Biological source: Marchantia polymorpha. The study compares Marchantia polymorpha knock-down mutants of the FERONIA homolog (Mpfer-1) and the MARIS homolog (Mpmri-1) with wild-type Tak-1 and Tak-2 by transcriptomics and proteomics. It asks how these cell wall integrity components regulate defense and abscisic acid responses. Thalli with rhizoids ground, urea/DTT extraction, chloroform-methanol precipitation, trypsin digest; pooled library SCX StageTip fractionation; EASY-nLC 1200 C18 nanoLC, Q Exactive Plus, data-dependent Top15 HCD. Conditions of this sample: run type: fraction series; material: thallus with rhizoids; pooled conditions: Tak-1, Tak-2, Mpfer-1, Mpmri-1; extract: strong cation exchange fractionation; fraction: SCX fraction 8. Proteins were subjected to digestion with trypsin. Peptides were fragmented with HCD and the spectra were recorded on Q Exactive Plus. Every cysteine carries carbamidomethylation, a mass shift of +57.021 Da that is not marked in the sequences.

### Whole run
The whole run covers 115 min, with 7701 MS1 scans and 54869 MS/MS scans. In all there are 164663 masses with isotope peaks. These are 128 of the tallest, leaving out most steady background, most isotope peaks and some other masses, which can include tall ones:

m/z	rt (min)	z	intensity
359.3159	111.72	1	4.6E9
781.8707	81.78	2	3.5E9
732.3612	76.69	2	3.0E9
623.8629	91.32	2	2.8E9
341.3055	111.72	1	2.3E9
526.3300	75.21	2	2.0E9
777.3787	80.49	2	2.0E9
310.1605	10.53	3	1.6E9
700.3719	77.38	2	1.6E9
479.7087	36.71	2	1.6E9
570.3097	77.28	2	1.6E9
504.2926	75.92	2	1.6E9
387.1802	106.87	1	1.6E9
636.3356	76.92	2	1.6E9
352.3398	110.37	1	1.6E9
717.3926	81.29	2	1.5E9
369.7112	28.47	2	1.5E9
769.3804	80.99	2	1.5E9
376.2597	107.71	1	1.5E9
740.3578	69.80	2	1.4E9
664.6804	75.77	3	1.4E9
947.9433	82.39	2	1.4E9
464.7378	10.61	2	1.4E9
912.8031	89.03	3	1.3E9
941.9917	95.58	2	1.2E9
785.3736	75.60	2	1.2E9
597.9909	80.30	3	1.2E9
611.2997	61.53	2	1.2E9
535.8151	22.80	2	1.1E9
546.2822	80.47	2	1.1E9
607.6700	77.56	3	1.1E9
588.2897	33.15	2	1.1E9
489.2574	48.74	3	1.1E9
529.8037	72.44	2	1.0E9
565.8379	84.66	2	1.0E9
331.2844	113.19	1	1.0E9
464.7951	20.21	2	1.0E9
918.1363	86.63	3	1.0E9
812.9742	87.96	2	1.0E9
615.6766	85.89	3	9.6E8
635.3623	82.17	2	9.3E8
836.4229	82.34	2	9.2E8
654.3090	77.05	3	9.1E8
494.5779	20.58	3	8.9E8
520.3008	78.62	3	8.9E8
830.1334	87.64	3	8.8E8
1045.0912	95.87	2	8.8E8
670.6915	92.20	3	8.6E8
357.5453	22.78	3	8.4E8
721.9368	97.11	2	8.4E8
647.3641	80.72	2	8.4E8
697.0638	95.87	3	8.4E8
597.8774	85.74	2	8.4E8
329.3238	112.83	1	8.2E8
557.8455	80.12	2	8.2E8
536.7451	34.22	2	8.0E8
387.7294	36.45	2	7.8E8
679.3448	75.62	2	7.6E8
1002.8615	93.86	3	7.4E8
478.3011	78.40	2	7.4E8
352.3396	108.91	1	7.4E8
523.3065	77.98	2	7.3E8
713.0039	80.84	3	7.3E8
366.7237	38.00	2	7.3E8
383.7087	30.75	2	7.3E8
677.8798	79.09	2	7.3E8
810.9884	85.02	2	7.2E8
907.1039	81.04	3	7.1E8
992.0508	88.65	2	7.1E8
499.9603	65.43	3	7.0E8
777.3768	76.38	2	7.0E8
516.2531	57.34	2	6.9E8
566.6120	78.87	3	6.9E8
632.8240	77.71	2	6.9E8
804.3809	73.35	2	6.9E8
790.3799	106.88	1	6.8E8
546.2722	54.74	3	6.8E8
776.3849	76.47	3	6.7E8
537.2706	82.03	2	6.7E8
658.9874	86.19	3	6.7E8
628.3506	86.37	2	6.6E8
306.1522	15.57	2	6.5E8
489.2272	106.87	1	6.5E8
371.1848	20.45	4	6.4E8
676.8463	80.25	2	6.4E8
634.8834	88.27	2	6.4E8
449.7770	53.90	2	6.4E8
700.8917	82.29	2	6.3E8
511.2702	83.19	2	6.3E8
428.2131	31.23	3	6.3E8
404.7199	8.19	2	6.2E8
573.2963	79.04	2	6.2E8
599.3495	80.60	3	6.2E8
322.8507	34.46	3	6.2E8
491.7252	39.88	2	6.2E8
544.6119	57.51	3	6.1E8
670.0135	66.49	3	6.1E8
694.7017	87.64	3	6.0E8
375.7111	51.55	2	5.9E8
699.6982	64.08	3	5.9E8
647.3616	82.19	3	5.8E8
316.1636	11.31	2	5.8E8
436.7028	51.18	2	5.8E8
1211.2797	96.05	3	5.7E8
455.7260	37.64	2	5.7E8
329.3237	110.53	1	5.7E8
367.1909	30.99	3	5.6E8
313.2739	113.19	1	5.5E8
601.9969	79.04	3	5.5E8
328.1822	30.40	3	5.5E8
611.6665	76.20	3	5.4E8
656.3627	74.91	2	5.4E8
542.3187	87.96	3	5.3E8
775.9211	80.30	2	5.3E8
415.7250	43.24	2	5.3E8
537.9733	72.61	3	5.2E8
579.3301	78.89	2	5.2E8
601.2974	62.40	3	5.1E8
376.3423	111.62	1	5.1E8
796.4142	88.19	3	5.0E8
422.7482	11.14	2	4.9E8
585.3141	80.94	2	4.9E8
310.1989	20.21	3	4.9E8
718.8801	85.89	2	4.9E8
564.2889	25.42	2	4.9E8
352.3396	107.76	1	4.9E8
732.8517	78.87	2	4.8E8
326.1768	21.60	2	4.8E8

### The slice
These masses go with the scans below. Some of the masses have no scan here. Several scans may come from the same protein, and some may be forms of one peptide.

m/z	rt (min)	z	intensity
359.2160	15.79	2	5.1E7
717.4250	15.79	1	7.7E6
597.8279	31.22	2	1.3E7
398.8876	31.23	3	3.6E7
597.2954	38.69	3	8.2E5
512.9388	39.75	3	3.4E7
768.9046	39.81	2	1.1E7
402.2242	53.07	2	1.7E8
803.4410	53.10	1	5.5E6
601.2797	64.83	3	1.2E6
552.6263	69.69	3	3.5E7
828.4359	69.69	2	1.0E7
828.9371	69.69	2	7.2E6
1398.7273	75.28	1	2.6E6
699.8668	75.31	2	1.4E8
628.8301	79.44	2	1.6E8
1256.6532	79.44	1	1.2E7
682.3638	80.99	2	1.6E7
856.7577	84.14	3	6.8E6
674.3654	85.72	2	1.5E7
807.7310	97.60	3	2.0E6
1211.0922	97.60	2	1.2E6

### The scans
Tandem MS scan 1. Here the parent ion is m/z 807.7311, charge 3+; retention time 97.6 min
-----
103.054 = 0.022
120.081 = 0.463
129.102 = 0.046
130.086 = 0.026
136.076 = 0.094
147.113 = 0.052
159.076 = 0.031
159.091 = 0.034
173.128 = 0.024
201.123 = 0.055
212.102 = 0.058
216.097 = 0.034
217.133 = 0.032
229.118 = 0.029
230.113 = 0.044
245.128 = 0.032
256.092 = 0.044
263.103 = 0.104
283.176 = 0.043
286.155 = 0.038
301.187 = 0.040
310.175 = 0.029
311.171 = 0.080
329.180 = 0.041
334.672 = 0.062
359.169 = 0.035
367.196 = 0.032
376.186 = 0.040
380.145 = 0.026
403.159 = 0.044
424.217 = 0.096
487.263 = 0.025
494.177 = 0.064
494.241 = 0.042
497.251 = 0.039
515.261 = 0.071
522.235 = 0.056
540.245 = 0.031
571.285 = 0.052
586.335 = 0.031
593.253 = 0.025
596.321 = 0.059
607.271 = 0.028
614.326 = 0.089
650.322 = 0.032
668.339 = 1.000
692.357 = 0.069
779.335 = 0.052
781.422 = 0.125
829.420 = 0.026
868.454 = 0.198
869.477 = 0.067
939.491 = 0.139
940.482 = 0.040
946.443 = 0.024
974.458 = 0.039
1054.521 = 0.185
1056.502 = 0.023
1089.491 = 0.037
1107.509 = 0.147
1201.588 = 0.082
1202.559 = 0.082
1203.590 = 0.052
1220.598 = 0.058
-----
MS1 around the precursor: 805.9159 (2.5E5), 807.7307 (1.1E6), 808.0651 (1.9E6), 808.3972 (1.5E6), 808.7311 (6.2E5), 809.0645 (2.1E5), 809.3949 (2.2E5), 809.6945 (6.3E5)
Plausible peptides:
  AGTVWVNTYDIFDASIPFGGYK 0.99
Ion assignments: 147.113 y1 | 310.175 y2 | 367.196 y3 | 424.217 y4 | 571.285 y5 | 668.339 y6 | 334.672 y6^2 | 781.422 y7 | 868.454 y8 | 939.491 y9 | 1054.521 y10 | 1201.588 y11 | 230.113 b3 | 329.180 b4 | 515.261 b5 | 614.326 b6 | 829.420 b8 | 1107.509 b10 | 1220.598 b11 | 129.102 y1-18 | 130.086 y1-17 | 212.102 b3-18 | 311.171 b4-18 | 497.251 b5-18 | 596.321 b6-18 | 1089.491 b10-18 | 301.187 a4 | 487.263 a5 | 586.335 a6 | 159.076 int GT | 173.128 int TV-28 | 201.123 int TV | 216.097 int NT | 217.133 int PF-28 | 229.118 int DI | 245.128 int PF | 263.103 int FD | 286.155 int VW | 359.169 int PFGG | 376.186 int DIF | 380.145 int TYD | 522.235 int PFGGY | 120.081 imm(F) | 136.076 imm(Y) | 159.091 imm(W)

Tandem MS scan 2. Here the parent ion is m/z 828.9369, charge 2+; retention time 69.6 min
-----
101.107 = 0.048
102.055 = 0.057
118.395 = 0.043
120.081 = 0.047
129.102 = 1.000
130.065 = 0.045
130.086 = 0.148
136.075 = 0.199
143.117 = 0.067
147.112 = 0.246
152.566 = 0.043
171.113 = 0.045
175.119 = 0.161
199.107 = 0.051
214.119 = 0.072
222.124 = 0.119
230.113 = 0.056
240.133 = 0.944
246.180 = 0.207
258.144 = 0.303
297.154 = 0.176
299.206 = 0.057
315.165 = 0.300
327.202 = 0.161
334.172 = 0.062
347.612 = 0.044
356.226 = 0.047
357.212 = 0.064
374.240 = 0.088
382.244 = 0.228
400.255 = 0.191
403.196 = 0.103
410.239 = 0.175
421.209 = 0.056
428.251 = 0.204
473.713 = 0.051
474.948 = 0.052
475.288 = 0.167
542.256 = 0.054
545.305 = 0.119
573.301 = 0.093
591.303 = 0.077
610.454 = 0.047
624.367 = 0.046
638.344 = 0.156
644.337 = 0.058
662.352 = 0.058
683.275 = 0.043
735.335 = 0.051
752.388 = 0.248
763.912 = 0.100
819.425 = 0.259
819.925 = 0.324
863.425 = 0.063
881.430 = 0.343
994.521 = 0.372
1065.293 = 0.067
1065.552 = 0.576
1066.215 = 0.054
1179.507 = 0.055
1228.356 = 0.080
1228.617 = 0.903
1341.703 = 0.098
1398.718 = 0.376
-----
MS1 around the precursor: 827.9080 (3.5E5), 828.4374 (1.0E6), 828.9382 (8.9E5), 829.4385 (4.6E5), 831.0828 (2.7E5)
Plausible peptides:
  EKGIYALENYTQVK with an M+1 precursor 0.99
Ion assignments: 147.112 y1 | 246.180 y2 | 374.240 y3 | 475.288 y4 | 638.344 y5 | 752.388 y6 | 881.430 y7 | 994.521 y8 | 1065.552 y9 | 1228.617 y10 | 1341.703 y11 | 1398.718 y12 | 763.912 y13^2 | 258.144 b2 | 315.165 b3 | 428.251 b4 | 591.303 b5 | 662.352 b6 | 129.102 y1-18 | 130.086 y1-17 | 356.226 y3-18 | 357.212 y3-17 | 863.425 y7-18 | 240.133 b2-18 | 297.154 b3-18 | 410.239 b4-18 | 573.301 b5-18 | 644.337 b6-18 | 102.055 a1 | 400.255 a4 | 819.425 prec-18^2 | 819.925 prec-17^2 | 143.117 int GI-28 | 171.113 int GI | 230.113 int TQ | 299.206 int KGI | 334.172 int GIY | 101.107 imm(K) | 136.075 imm(Y)

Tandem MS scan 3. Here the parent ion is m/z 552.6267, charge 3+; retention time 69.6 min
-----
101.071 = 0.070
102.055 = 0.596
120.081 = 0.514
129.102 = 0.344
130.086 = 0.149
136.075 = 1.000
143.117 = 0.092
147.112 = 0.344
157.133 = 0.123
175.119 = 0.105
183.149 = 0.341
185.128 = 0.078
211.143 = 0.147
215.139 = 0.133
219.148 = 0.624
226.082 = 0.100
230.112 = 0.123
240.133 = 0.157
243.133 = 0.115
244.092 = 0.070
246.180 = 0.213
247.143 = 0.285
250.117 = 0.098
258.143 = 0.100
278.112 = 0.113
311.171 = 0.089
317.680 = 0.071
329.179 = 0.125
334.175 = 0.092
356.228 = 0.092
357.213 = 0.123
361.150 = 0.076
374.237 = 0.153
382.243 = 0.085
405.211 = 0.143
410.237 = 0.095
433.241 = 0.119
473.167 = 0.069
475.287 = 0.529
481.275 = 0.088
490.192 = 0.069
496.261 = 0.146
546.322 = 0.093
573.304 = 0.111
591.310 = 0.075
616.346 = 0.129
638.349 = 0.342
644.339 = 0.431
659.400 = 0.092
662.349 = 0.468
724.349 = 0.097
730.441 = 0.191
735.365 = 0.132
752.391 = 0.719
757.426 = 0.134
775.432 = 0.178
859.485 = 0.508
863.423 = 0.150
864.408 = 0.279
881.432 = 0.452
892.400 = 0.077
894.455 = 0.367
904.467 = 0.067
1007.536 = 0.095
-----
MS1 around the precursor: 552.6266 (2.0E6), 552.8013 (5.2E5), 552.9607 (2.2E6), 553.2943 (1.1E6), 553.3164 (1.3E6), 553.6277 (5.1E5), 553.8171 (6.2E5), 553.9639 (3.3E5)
Plausible peptides:
  EKGIYALENYTQVK 0.99
Ion assignments: 147.112 y1 | 246.180 y2 | 374.237 y3 | 475.287 y4 | 638.349 y5 | 752.391 y6 | 881.432 y7 | 258.143 b2 | 591.310 b5 | 662.349 b6 | 775.432 b7 | 904.467 b8 | 129.102 y1-18 | 130.086 y1-17 | 356.228 y3-18 | 357.213 y3-17 | 735.365 y6-17 | 863.423 y7-18 | 864.408 y7-17 | 240.133 b2-18 | 410.237 b4-18 | 573.304 b5-18 | 644.339 b6-18 | 757.426 b7-18 | 102.055 a1 | 157.133 int AL-28 | 185.128 int AL | 215.139 int LE-28 | 226.082 int EN-18 | 230.112 int TQ | 243.133 int LE | 244.092 int EN | 250.117 int NY-28 | 278.112 int NY | 311.171 int TQV-18 | 329.179 int TQV | 334.175 int GIY | 405.211 int GIYA | 101.071 imm(Q) | 136.075 imm(Y)

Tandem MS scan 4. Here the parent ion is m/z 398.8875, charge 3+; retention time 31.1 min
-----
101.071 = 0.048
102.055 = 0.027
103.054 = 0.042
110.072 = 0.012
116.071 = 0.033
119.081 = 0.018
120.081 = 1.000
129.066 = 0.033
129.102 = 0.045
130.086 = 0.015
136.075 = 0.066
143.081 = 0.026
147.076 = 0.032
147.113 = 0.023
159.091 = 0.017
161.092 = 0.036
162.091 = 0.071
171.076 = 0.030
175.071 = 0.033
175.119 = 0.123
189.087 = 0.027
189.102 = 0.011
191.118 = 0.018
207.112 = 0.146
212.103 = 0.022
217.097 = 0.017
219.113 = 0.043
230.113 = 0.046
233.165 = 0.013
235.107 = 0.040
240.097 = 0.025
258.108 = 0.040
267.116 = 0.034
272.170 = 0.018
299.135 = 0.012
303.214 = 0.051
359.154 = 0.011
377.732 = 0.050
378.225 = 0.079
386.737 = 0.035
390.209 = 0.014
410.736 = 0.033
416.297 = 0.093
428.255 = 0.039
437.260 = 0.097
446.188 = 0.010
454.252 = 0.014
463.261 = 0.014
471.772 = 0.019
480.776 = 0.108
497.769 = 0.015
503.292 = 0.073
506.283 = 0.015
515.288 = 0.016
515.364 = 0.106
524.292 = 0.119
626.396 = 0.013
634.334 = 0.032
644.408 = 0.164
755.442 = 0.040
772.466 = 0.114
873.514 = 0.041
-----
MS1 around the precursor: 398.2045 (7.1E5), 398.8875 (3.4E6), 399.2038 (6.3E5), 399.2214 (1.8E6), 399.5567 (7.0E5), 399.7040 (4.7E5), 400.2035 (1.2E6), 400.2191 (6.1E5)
Plausible peptides:
  FSSTQEVIKR 0.99
Ion assignments: 175.119 y1 | 303.214 y2 | 416.297 y3 | 515.364 y4 | 644.408 y5 | 772.466 y6 | 386.737 y6^2 | 873.514 y7 | 437.260 y7^2 | 480.776 y8^2 | 524.292 y9^2 | 235.107 b2 | 626.396 y5-18 | 755.442 y6-17 | 377.732 y6-18^2 | 378.225 y6-17^2 | 428.255 y7-18^2 | 471.772 y8-18^2 | 515.288 y9-18^2 | 217.097 b2-18 | 207.112 a2 | 147.076 int SS-28 | 161.092 int ST-28 | 171.076 int ST-18 | 175.071 int SS | 189.087 int ST | 212.103 int TQ-18 | 230.113 int TQ | 240.097 int QE-18 | 258.108 int QE | 359.154 int TQE | 446.188 int STQE | 101.071 imm(Q) | 102.055 imm(E) | 120.081 imm(F)

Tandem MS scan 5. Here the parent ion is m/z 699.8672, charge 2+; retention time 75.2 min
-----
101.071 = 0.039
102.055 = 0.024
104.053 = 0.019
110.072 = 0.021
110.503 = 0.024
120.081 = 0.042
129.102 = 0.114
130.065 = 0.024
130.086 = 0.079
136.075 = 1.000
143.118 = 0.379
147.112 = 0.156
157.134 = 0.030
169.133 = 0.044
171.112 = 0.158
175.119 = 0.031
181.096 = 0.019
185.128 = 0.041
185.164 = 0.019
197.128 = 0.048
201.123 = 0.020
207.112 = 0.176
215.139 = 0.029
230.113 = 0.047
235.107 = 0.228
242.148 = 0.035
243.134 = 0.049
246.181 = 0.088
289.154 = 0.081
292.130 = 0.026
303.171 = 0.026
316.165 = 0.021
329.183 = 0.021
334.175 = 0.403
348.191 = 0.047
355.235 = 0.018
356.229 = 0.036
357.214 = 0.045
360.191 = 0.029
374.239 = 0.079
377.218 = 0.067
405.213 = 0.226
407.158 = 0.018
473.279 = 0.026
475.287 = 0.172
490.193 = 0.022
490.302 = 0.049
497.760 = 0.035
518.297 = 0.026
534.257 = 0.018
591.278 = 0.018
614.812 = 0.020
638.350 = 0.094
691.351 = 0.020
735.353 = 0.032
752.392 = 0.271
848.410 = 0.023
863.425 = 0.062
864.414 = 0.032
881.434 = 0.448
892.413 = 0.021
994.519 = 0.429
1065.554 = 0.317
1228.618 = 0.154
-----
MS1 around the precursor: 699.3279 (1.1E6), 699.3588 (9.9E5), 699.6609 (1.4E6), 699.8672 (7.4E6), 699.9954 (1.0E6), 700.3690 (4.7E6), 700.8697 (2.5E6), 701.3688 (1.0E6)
Relative to scan 3, the neutral mass is about 257.14 Da lighter. The peaks in common include that scan's y1, y2, y3, y4, y5, y6 and y7. Moved by the same mass: scan 3's b5 to 334.175 (b3 here), b6 to 405.213 (b4 here), b7 to 518.297 (b5 here).
Plausible peptides:
  GIYALENYTQVK 0.99
Ion assignments: 147.112 y1 | 246.181 y2 | 374.239 y3 | 475.287 y4 | 638.350 y5 | 752.392 y6 | 881.434 y7 | 994.519 y8 | 497.760 y8^2 | 1065.554 y9 | 1228.618 y10 | 614.812 y10^2 | 171.112 b2 | 334.175 b3 | 405.213 b4 | 518.297 b5 | 129.102 y1-18 | 130.086 y1-17 | 356.229 y3-18 | 357.214 y3-17 | 863.425 y7-18 | 864.414 y7-17 | 316.165 b3-18 | 143.118 a2 | 377.218 a4 | 490.302 a5 | 691.351 prec-17^2 | 157.134 int AL-28 | 185.128 int AL | 207.112 int YA-28 | 215.139 int LE-28 | 230.113 int TQ | 235.107 int YA | 243.134 int LE | 329.183 int TQV | 348.191 int IYA | 407.158 int ENY | 101.071 imm(Q) | 102.055 imm(E) | 136.075 imm(Y)

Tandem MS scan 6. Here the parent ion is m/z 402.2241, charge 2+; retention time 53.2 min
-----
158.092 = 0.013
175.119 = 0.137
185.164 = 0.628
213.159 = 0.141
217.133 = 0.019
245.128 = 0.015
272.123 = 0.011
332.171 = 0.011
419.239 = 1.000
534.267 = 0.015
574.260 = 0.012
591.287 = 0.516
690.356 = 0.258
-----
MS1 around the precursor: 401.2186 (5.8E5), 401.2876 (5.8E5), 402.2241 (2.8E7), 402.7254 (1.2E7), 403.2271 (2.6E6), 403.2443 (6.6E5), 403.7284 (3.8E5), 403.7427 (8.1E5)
Plausible peptides:
  IVGDPFR 0.98
Ion assignments: 175.119 y1 | 419.239 y3 | 534.267 y4 | 591.287 y5 | 690.356 y6 | 213.159 b2 | 158.092 y1-17 | 574.260 y5-17 | 185.164 a2 | 217.133 int PF-28 | 245.128 int PF | 272.123 int VGD

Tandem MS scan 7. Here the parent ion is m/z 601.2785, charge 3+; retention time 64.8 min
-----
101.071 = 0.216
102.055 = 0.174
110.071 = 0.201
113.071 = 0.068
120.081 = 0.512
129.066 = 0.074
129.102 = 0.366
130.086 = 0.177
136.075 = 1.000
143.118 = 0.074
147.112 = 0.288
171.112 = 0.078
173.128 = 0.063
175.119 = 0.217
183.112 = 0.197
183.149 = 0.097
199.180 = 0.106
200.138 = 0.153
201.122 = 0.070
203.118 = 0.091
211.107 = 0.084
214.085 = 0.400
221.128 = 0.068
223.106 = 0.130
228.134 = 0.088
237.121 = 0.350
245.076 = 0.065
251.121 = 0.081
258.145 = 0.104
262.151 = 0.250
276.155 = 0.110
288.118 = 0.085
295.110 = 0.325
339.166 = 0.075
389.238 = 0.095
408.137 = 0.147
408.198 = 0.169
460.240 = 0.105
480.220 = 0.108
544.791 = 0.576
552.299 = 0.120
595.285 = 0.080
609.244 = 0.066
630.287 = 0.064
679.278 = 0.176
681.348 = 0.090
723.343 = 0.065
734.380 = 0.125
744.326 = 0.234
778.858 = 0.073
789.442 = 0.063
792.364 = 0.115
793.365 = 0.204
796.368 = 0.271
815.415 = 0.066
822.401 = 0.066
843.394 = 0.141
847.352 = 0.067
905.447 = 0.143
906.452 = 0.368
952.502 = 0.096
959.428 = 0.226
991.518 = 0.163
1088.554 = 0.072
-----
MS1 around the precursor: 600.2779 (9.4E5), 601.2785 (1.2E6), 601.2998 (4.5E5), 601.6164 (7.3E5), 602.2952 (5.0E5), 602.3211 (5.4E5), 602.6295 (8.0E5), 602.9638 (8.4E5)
Plausible peptides:
  TFVH[+15.9949]ENVYDEYLEK 0.70
Ion assignments: 147.112 y1 | 276.155 y2 | 389.238 y3 | 552.299 y4 | 681.348 y5 | 796.368 y6 | 959.428 y7 | 480.220 y7^2 | 630.287 b5 | 744.326 b6 | 843.394 b7 | 129.102 y1-18 | 130.086 y1-17 | 258.145 y2-18 | 221.128 a2 | 595.285 prec-18^3 | 408.137 int YDE | 102.055 imm(E) | 110.071 imm(H) | 120.081 imm(F) | 136.075 imm(Y)

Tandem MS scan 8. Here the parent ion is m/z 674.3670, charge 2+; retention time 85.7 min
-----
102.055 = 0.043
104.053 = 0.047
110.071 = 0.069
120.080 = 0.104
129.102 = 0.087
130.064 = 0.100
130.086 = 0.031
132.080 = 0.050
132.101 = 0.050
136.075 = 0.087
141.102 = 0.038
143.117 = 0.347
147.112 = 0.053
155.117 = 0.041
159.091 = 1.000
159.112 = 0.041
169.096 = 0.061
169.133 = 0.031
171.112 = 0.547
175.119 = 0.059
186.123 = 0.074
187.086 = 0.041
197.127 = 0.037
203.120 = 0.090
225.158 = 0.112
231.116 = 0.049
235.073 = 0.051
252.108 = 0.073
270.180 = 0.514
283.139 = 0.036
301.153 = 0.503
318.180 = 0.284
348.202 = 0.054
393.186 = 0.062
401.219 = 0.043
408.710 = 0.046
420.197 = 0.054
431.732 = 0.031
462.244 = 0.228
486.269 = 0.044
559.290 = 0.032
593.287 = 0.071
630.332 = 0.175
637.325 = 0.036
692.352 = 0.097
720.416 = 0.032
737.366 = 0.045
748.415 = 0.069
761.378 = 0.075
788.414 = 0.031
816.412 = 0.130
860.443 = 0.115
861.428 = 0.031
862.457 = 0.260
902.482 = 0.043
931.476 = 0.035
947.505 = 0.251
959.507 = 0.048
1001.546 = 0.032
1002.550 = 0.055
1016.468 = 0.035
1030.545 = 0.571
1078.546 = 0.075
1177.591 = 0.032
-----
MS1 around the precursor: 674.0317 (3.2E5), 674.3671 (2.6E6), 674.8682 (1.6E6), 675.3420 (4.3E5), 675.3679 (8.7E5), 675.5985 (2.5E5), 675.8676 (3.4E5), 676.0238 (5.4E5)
Plausible peptides:
  AVVMPLHNPAWL 0.99
Ion assignments: 132.101 y1 | 318.180 y2 | 486.269 y4 | 737.366 y6 | 947.505 y8 | 1078.546 y9 | 171.112 b2 | 270.180 b3 | 401.219 b4 | 748.415 b7 | 862.457 b8 | 431.732 b8^2 | 959.507 b9 | 1030.545 b10 | 630.332 y11-17^2 | 143.117 a2 | 720.416 a7 | 1002.550 a10 | 141.102 int PA-28 | 169.096 int PA | 203.120 int VM-28 | 231.116 int VM | 252.108 int HN | 283.139 int NPA | 348.202 int PLH | 420.197 int HNPA | 462.244 int PLHN | 104.053 imm(M) | 110.071 imm(H) | 159.091 imm(W)

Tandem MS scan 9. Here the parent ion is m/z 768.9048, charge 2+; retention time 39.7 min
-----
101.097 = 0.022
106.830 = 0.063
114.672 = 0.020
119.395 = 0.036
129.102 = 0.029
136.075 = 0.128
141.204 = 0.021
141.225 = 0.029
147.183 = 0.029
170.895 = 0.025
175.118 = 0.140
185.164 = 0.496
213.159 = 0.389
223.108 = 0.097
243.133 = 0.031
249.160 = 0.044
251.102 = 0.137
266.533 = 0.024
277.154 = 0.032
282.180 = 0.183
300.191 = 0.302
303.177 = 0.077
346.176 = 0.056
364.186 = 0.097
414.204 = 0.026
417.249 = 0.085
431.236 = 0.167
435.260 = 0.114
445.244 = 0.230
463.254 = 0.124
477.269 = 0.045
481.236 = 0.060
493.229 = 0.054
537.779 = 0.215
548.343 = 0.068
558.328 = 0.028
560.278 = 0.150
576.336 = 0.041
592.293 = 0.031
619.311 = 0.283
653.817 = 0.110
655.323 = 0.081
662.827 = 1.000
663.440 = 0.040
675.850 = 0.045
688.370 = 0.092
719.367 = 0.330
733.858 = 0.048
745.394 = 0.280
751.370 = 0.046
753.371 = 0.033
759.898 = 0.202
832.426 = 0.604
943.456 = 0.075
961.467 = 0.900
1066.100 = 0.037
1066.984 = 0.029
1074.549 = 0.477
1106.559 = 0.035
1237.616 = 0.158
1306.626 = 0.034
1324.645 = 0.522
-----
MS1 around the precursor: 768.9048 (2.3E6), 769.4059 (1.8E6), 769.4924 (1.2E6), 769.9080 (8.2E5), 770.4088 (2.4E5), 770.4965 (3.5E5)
Plausible peptides:
  VLSYIESGKEQGAR 0.99
Ion assignments: 175.118 y1 | 303.177 y3 | 431.236 y4 | 560.278 y5 | 688.370 y6 | 745.394 y7 | 832.426 y8 | 961.467 y9 | 481.236 y9^2 | 1074.549 y10 | 537.779 y10^2 | 1237.616 y11 | 619.311 y11^2 | 1324.645 y12 | 662.827 y12^2 | 719.367 y13^2 | 213.159 b2 | 300.191 b3 | 463.254 b4 | 576.336 b5 | 414.204 y4-17 | 943.456 y9-18 | 1306.626 y12-18 | 653.817 y12-18^2 | 282.180 b3-18 | 445.244 b4-18 | 558.328 b5-18 | 185.164 a2 | 435.260 a4 | 548.343 a5 | 759.898 prec-18^2 | 223.108 int SY-28 | 243.133 int IE | 249.160 int YI-28 | 251.102 int SY | 277.154 int YI | 346.176 int LSY-18 | 364.186 int LSY | 477.269 int LSYI | 493.229 int SYIE | 136.075 imm(Y)

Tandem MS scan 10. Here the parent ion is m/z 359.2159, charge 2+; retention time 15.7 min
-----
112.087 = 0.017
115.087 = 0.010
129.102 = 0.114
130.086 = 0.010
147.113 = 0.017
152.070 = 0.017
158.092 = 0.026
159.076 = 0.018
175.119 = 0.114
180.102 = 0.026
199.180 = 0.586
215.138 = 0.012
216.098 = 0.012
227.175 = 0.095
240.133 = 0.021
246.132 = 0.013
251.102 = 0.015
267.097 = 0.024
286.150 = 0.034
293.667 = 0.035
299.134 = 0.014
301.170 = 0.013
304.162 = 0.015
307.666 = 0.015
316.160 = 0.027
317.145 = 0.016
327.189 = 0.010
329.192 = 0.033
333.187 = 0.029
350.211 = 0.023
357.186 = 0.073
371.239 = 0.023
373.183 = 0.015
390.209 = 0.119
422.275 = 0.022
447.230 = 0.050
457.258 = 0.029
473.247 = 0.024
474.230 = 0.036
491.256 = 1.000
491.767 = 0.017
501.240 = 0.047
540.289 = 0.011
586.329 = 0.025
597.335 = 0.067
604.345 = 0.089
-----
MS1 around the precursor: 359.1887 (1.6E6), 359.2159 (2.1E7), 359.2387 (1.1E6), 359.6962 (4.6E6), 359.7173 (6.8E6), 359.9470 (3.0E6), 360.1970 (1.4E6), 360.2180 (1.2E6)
Plausible peptides:
  LITGGTR 0.90
Ion assignments: 175.119 y1 | 333.187 y3 | 390.209 y4 | 491.256 y5 | 246.132 y5^2 | 604.345 y6 | 227.175 b2 | 158.092 y1-17 | 316.160 y3-17 | 373.183 y4-17 | 473.247 y5-18 | 474.230 y5-17 | 586.329 y6-18 | 293.667 y6-18^2 | 199.180 a2 | 350.211 prec-18^2 | 159.076 int TG | 215.138 int IT | 216.098 int TGG | 317.145 int TGGT | 112.087 imm(R-17)

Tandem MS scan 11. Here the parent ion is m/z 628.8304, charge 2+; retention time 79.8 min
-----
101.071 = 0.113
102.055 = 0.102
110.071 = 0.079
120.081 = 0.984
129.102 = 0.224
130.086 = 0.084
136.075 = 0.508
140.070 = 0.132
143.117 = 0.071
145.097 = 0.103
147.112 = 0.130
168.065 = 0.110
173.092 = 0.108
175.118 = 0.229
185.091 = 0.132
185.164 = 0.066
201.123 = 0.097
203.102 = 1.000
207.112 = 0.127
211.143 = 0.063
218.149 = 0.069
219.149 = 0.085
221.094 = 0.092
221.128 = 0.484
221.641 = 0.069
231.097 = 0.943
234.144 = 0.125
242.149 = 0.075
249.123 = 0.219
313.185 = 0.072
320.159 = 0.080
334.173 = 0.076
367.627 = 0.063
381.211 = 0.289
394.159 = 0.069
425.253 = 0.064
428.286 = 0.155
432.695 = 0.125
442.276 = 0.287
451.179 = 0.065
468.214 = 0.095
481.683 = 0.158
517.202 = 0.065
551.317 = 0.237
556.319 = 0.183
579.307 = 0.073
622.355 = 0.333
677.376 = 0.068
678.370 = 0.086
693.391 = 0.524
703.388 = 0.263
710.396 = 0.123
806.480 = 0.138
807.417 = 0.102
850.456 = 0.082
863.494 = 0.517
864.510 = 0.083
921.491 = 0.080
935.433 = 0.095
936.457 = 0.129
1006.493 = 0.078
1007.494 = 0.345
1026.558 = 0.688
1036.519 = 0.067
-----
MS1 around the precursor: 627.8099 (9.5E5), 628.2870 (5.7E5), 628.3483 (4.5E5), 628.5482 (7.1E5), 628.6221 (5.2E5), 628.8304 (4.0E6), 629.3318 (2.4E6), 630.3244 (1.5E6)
Plausible peptides:
  TEYGLAAGIFSK 0.99
Ion assignments: 147.112 y1 | 234.144 y2 | 381.211 y3 | 551.317 y5 | 622.355 y6 | 693.391 y7 | 806.480 y8 | 863.494 y9 | 1026.558 y10 | 231.097 b2 | 394.159 b3 | 451.179 b4 | 129.102 y1-18 | 130.086 y1-17 | 203.102 a2 | 221.094 int YG | 242.149 int GLA | 313.185 int GLAA | 334.173 int YGL | 102.055 imm(E) | 120.081 imm(F) | 136.075 imm(Y)

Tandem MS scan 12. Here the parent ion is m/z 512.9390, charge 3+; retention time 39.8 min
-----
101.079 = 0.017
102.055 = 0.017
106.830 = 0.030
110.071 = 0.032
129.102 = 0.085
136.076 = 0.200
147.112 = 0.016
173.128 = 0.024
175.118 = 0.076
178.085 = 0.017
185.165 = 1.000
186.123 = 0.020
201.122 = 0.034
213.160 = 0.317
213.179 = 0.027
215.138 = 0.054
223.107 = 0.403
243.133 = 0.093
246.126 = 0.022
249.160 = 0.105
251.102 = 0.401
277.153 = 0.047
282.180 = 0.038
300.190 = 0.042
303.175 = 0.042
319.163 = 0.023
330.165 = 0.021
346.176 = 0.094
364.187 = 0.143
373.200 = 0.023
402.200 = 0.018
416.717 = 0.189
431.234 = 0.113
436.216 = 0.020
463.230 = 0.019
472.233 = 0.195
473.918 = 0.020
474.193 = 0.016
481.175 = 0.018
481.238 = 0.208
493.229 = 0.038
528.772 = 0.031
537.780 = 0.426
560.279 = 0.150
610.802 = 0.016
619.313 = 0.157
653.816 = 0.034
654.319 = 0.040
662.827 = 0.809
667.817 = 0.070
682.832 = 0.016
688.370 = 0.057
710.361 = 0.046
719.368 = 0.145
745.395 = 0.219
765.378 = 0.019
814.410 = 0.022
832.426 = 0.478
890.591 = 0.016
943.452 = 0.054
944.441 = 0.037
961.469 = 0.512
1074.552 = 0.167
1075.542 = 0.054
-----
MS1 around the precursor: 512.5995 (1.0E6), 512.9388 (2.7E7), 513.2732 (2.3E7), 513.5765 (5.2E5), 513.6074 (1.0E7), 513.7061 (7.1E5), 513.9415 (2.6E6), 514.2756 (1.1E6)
Same neutral mass as scan 9, in a different charge state and at about the same time. Shared peaks include scan 9's y8, y9, y9^2, y10, y10^2, y11^2, y12^2 and y13^2.
Plausible peptides:
  VLSYIESGKEQGAR 0.99
Ion assignments: 175.118 y1 | 303.175 y3 | 431.234 y4 | 560.279 y5 | 688.370 y6 | 745.395 y7 | 373.200 y7^2 | 832.426 y8 | 416.717 y8^2 | 961.469 y9 | 481.238 y9^2 | 1074.552 y10 | 537.780 y10^2 | 619.313 y11^2 | 662.827 y12^2 | 719.368 y13^2 | 213.160 b2 | 300.190 b3 | 814.410 y8-18 | 943.452 y9-18 | 944.441 y9-17 | 472.233 y9-18^2 | 528.772 y10-18^2 | 610.802 y11-17^2 | 653.816 y12-18^2 | 654.319 y12-17^2 | 710.361 y13-18^2 | 282.180 b3-18 | 185.165 a2 | 173.128 int LS-28 | 186.123 int GK | 201.122 int LS | 215.138 int IE-28 | 223.107 int SY-28 | 243.133 int IE | 249.160 int YI-28 | 251.102 int SY | 277.153 int YI | 330.165 int IES | 346.176 int LSY-18 | 364.187 int LSY | 402.200 int ESGK | 493.229 int SYIE | 102.055 imm(E) | 136.076 imm(Y)

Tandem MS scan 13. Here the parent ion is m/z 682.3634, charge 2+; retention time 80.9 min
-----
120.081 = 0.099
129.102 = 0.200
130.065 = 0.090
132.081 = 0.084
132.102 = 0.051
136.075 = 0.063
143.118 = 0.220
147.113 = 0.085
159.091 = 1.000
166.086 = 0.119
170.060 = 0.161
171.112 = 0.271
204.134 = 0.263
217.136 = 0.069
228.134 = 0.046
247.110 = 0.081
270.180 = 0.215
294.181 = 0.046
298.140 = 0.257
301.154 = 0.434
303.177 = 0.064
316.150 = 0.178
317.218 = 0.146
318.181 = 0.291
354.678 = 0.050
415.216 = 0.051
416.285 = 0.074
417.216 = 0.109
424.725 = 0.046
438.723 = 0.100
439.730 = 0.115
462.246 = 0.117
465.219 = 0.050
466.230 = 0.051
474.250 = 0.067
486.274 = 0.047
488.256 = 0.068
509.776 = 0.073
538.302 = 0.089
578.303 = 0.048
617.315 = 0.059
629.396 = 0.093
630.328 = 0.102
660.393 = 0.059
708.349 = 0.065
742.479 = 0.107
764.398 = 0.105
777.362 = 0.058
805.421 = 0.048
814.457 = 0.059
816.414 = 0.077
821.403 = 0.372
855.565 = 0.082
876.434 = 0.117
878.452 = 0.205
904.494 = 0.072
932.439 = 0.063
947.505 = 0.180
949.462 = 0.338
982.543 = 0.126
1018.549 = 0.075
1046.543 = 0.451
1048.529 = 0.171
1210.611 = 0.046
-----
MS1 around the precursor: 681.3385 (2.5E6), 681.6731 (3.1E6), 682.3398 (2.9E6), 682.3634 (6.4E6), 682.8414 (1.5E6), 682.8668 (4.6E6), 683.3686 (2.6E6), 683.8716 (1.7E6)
Compared with scan 8, the neutral mass is about 15.99 Da heavier. The peaks in common include scan 8's b2, b3, y1, y2, y4 and y8. Shifted by that mass, divided by the ion's charge: scan 8's b4 to 417.216, b8 to 878.452, b8^2 to 439.730, b10 to 1046.543.
Plausible peptides:
  AVVM[+15.9949]PLHNPAWL 0.99
Ion assignments: 132.102 y1 | 318.181 y2 | 486.274 y4 | 947.505 y8 | 171.112 b2 | 270.180 b3 | 417.216 b4 | 878.452 b8 | 439.730 b8^2 | 488.256 b9^2 | 1046.543 b10 | 814.457 b8-64 | 982.543 b10-64 | 143.118 a2 | 1018.549 a10 | 462.246 int PLHN | 159.091 imm(W)

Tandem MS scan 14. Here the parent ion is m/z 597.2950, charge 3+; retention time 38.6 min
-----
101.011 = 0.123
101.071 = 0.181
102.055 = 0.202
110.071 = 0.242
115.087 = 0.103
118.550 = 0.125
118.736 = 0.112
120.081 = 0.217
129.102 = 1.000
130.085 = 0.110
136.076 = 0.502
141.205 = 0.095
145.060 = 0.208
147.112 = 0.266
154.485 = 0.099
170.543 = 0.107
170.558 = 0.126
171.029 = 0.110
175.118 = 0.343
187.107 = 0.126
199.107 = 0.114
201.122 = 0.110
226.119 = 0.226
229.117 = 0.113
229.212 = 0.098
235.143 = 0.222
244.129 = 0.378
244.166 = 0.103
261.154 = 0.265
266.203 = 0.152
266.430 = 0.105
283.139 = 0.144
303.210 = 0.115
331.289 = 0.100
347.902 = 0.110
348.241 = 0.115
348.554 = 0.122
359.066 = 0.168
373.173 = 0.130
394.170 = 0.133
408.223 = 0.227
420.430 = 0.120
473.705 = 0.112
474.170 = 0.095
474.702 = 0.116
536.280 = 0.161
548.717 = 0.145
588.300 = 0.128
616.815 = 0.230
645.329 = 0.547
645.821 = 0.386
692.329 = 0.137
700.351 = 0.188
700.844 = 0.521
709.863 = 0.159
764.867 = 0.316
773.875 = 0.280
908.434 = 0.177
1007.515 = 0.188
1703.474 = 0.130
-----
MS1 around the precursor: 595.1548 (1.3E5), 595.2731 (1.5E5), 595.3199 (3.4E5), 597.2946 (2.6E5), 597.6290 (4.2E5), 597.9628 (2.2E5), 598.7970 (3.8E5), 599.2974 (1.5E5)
Plausible peptides:
  SGVEQGPQVDKEQFNK 0.99
Ion assignments: 147.112 y1 | 261.154 y2 | 408.223 y3 | 536.280 y4 | 908.434 y7 | 1007.515 y8 | 616.815 y10^2 | 645.329 y11^2 | 773.875 y13^2 | 145.060 b2 | 244.129 b3 | 373.173 b4 | 129.102 y1-18 | 130.085 y1-17 | 700.351 y12-18^2 | 700.844 y12-17^2 | 764.867 y13-18^2 | 226.119 b3-18 | 283.139 int QGP | 101.071 imm(Q) | 102.055 imm(E) | 120.081 imm(F)

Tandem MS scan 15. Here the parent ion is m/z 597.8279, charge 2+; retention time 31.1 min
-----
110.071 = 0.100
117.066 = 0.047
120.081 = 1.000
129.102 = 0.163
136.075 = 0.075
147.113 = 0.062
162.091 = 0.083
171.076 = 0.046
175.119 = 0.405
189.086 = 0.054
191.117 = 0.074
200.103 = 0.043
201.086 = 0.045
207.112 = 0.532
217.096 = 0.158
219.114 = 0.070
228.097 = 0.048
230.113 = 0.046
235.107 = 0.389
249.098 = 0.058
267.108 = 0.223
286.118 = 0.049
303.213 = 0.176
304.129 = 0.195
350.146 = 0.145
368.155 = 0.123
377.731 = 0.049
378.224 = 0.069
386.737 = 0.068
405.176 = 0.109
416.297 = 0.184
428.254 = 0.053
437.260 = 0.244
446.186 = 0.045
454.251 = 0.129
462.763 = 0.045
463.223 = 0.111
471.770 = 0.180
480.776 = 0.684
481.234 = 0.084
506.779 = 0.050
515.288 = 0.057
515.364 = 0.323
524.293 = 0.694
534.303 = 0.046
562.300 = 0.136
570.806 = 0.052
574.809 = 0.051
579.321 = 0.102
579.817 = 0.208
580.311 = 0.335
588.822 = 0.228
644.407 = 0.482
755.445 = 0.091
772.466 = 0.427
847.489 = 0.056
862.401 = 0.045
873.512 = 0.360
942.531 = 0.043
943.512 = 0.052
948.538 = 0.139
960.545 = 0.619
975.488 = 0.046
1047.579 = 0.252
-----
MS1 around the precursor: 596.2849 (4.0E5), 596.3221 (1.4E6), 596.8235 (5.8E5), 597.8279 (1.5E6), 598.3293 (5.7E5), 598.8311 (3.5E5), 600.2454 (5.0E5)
The same neutral mass as scan 4, at another charge and at about the same time. The peaks in common include scan 4's y4, y5, y6, y6^2, y7, y7^2, y8^2 and y9^2.
Plausible peptides:
  FSSTQEVIKR 0.99
Ion assignments: 175.119 y1 | 303.213 y2 | 416.297 y3 | 515.364 y4 | 644.407 y5 | 772.466 y6 | 386.737 y6^2 | 873.512 y7 | 437.260 y7^2 | 960.545 y8 | 480.776 y8^2 | 1047.579 y9 | 524.293 y9^2 | 235.107 b2 | 755.445 y6-17 | 377.731 y6-18^2 | 378.224 y6-17^2 | 428.254 y7-18^2 | 942.531 y8-18 | 943.512 y8-17 | 471.770 y8-18^2 | 515.288 y9-18^2 | 217.096 b2-18 | 304.129 b3-18 | 405.176 b4-18 | 207.112 a2 | 588.822 prec-18^2 | 171.076 int ST-18 | 189.086 int ST | 230.113 int TQ | 446.186 int STQE | 120.081 imm(F)

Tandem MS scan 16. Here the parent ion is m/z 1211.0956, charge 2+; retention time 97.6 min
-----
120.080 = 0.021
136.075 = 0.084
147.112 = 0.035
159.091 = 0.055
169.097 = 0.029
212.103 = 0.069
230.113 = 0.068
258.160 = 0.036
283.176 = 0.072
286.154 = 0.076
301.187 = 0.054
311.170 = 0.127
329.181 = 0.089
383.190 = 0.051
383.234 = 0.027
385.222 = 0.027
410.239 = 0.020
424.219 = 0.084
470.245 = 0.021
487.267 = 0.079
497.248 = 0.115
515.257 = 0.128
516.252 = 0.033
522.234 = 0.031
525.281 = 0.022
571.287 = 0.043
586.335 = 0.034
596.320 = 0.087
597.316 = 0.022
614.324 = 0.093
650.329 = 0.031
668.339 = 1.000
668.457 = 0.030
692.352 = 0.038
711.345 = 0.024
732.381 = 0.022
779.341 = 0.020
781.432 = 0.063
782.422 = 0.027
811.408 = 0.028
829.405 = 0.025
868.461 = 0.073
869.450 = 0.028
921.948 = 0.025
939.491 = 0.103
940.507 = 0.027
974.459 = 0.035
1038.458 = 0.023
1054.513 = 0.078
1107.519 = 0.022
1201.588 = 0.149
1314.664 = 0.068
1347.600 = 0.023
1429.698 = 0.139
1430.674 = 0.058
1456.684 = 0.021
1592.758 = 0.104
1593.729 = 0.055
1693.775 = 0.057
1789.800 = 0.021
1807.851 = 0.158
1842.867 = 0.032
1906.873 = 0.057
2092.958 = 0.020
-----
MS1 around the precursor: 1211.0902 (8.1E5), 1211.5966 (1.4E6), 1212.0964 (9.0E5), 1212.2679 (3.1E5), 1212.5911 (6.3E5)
Same neutral mass as scan 1, at another charge and at about the same time. Recurring here: that scan's y4, y5, y6, y7, y8, y9, y10 and y11.
Plausible peptides:
  AGTVWVNTYDIFDASIPFGGYK 0.99
Ion assignments: 147.112 y1 | 424.219 y4 | 571.287 y5 | 668.339 y6 | 781.432 y7 | 868.461 y8 | 939.491 y9 | 1054.513 y10 | 1201.588 y11 | 1314.664 y12 | 1429.698 y13 | 1592.758 y14 | 1807.851 y16 | 230.113 b3 | 329.181 b4 | 515.257 b5 | 614.324 b6 | 1107.519 b10 | 212.103 b3-18 | 311.170 b4-18 | 497.248 b5-18 | 596.320 b6-18 | 711.345 b7-17 | 811.408 b8-18 | 974.459 b9-18 | 301.187 a4 | 487.267 a5 | 586.335 a6 | 258.160 int VW-28 | 286.154 int VW | 385.222 int VWV | 522.234 int PFGGY | 120.080 imm(F) | 136.075 imm(Y) | 159.091 imm(W)

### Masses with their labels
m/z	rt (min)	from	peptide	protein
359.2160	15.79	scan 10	LITGGTR	Aldehyde dehydrogenase domain-containing protein (A0A176W9A7)
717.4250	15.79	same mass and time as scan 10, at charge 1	LITGGTR	Aldehyde dehydrogenase domain-containing protein (A0A176W9A7)
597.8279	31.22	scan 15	FSSTQEVIKR	Aldehyde dehydrogenase domain-containing protein (A0A176W9A7)
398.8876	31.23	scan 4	FSSTQEVIKR	Aldehyde dehydrogenase domain-containing protein (A0A176W9A7)
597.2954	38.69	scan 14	SGVEQGPQVDKEQFNK	Aldehyde dehydrogenase domain-containing protein (A0A176W9A7)
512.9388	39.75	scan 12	VLSYIESGKEQGAR	Aldehyde dehydrogenase domain-containing protein (A0A176W9A7)
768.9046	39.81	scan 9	VLSYIESGKEQGAR	Aldehyde dehydrogenase domain-containing protein (A0A176W9A7)
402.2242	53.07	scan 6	IVGDPFR	Aldehyde dehydrogenase domain-containing protein (A0A176W9A7)
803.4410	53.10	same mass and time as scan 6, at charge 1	IVGDPFR	Aldehyde dehydrogenase domain-containing protein (A0A176W9A7)
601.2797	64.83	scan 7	TFVH[+15.9949]ENVYDEYLEK (uncertain)	Aldehyde dehydrogenase domain-containing protein (A0A176W9A7), if the peptide is right
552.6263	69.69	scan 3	EKGIYALENYTQVK	Aldehyde dehydrogenase domain-containing protein (A0A176W9A7)
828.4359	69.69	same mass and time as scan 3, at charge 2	EKGIYALENYTQVK	Aldehyde dehydrogenase domain-containing protein (A0A176W9A7)
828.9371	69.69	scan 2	EKGIYALENYTQVK with an M+1 precursor	Aldehyde dehydrogenase domain-containing protein (A0A176W9A7)
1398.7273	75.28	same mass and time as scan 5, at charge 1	GIYALENYTQVK	Aldehyde dehydrogenase domain-containing protein (A0A176W9A7)
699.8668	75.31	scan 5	GIYALENYTQVK	Aldehyde dehydrogenase domain-containing protein (A0A176W9A7)
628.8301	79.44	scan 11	TEYGLAAGIFSK	Aldehyde dehydrogenase domain-containing protein (A0A176W9A7)
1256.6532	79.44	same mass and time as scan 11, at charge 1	TEYGLAAGIFSK	Aldehyde dehydrogenase domain-containing protein (A0A176W9A7)
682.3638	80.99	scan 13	AVVM[+15.9949]PLHNPAWL	Aldehyde dehydrogenase domain-containing protein (A0A176W9A7)
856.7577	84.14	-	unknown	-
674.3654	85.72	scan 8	AVVMPLHNPAWL	Aldehyde dehydrogenase domain-containing protein (A0A176W9A7)
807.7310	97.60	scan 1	AGTVWVNTYDIFDASIPFGGYK	Aldehyde dehydrogenase domain-containing protein (A0A176W9A7)
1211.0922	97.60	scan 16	AGTVWVNTYDIFDASIPFGGYK	Aldehyde dehydrogenase domain-containing protein (A0A176W9A7)

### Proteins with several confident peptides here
- Scans 1, 2, 3, 4, 5, 6, 8, 9, 10, 11, 12, 13, 14, 15 and 16: 10 peptides of Aldehyde dehydrogenase domain-containing protein (AXG93_3825s1230, A0A176W9A7). These scans cover residues 383-426, 463-472, 476-487, 501-522 and 529-554 of its 554 residues. Scan 7 may belong here too.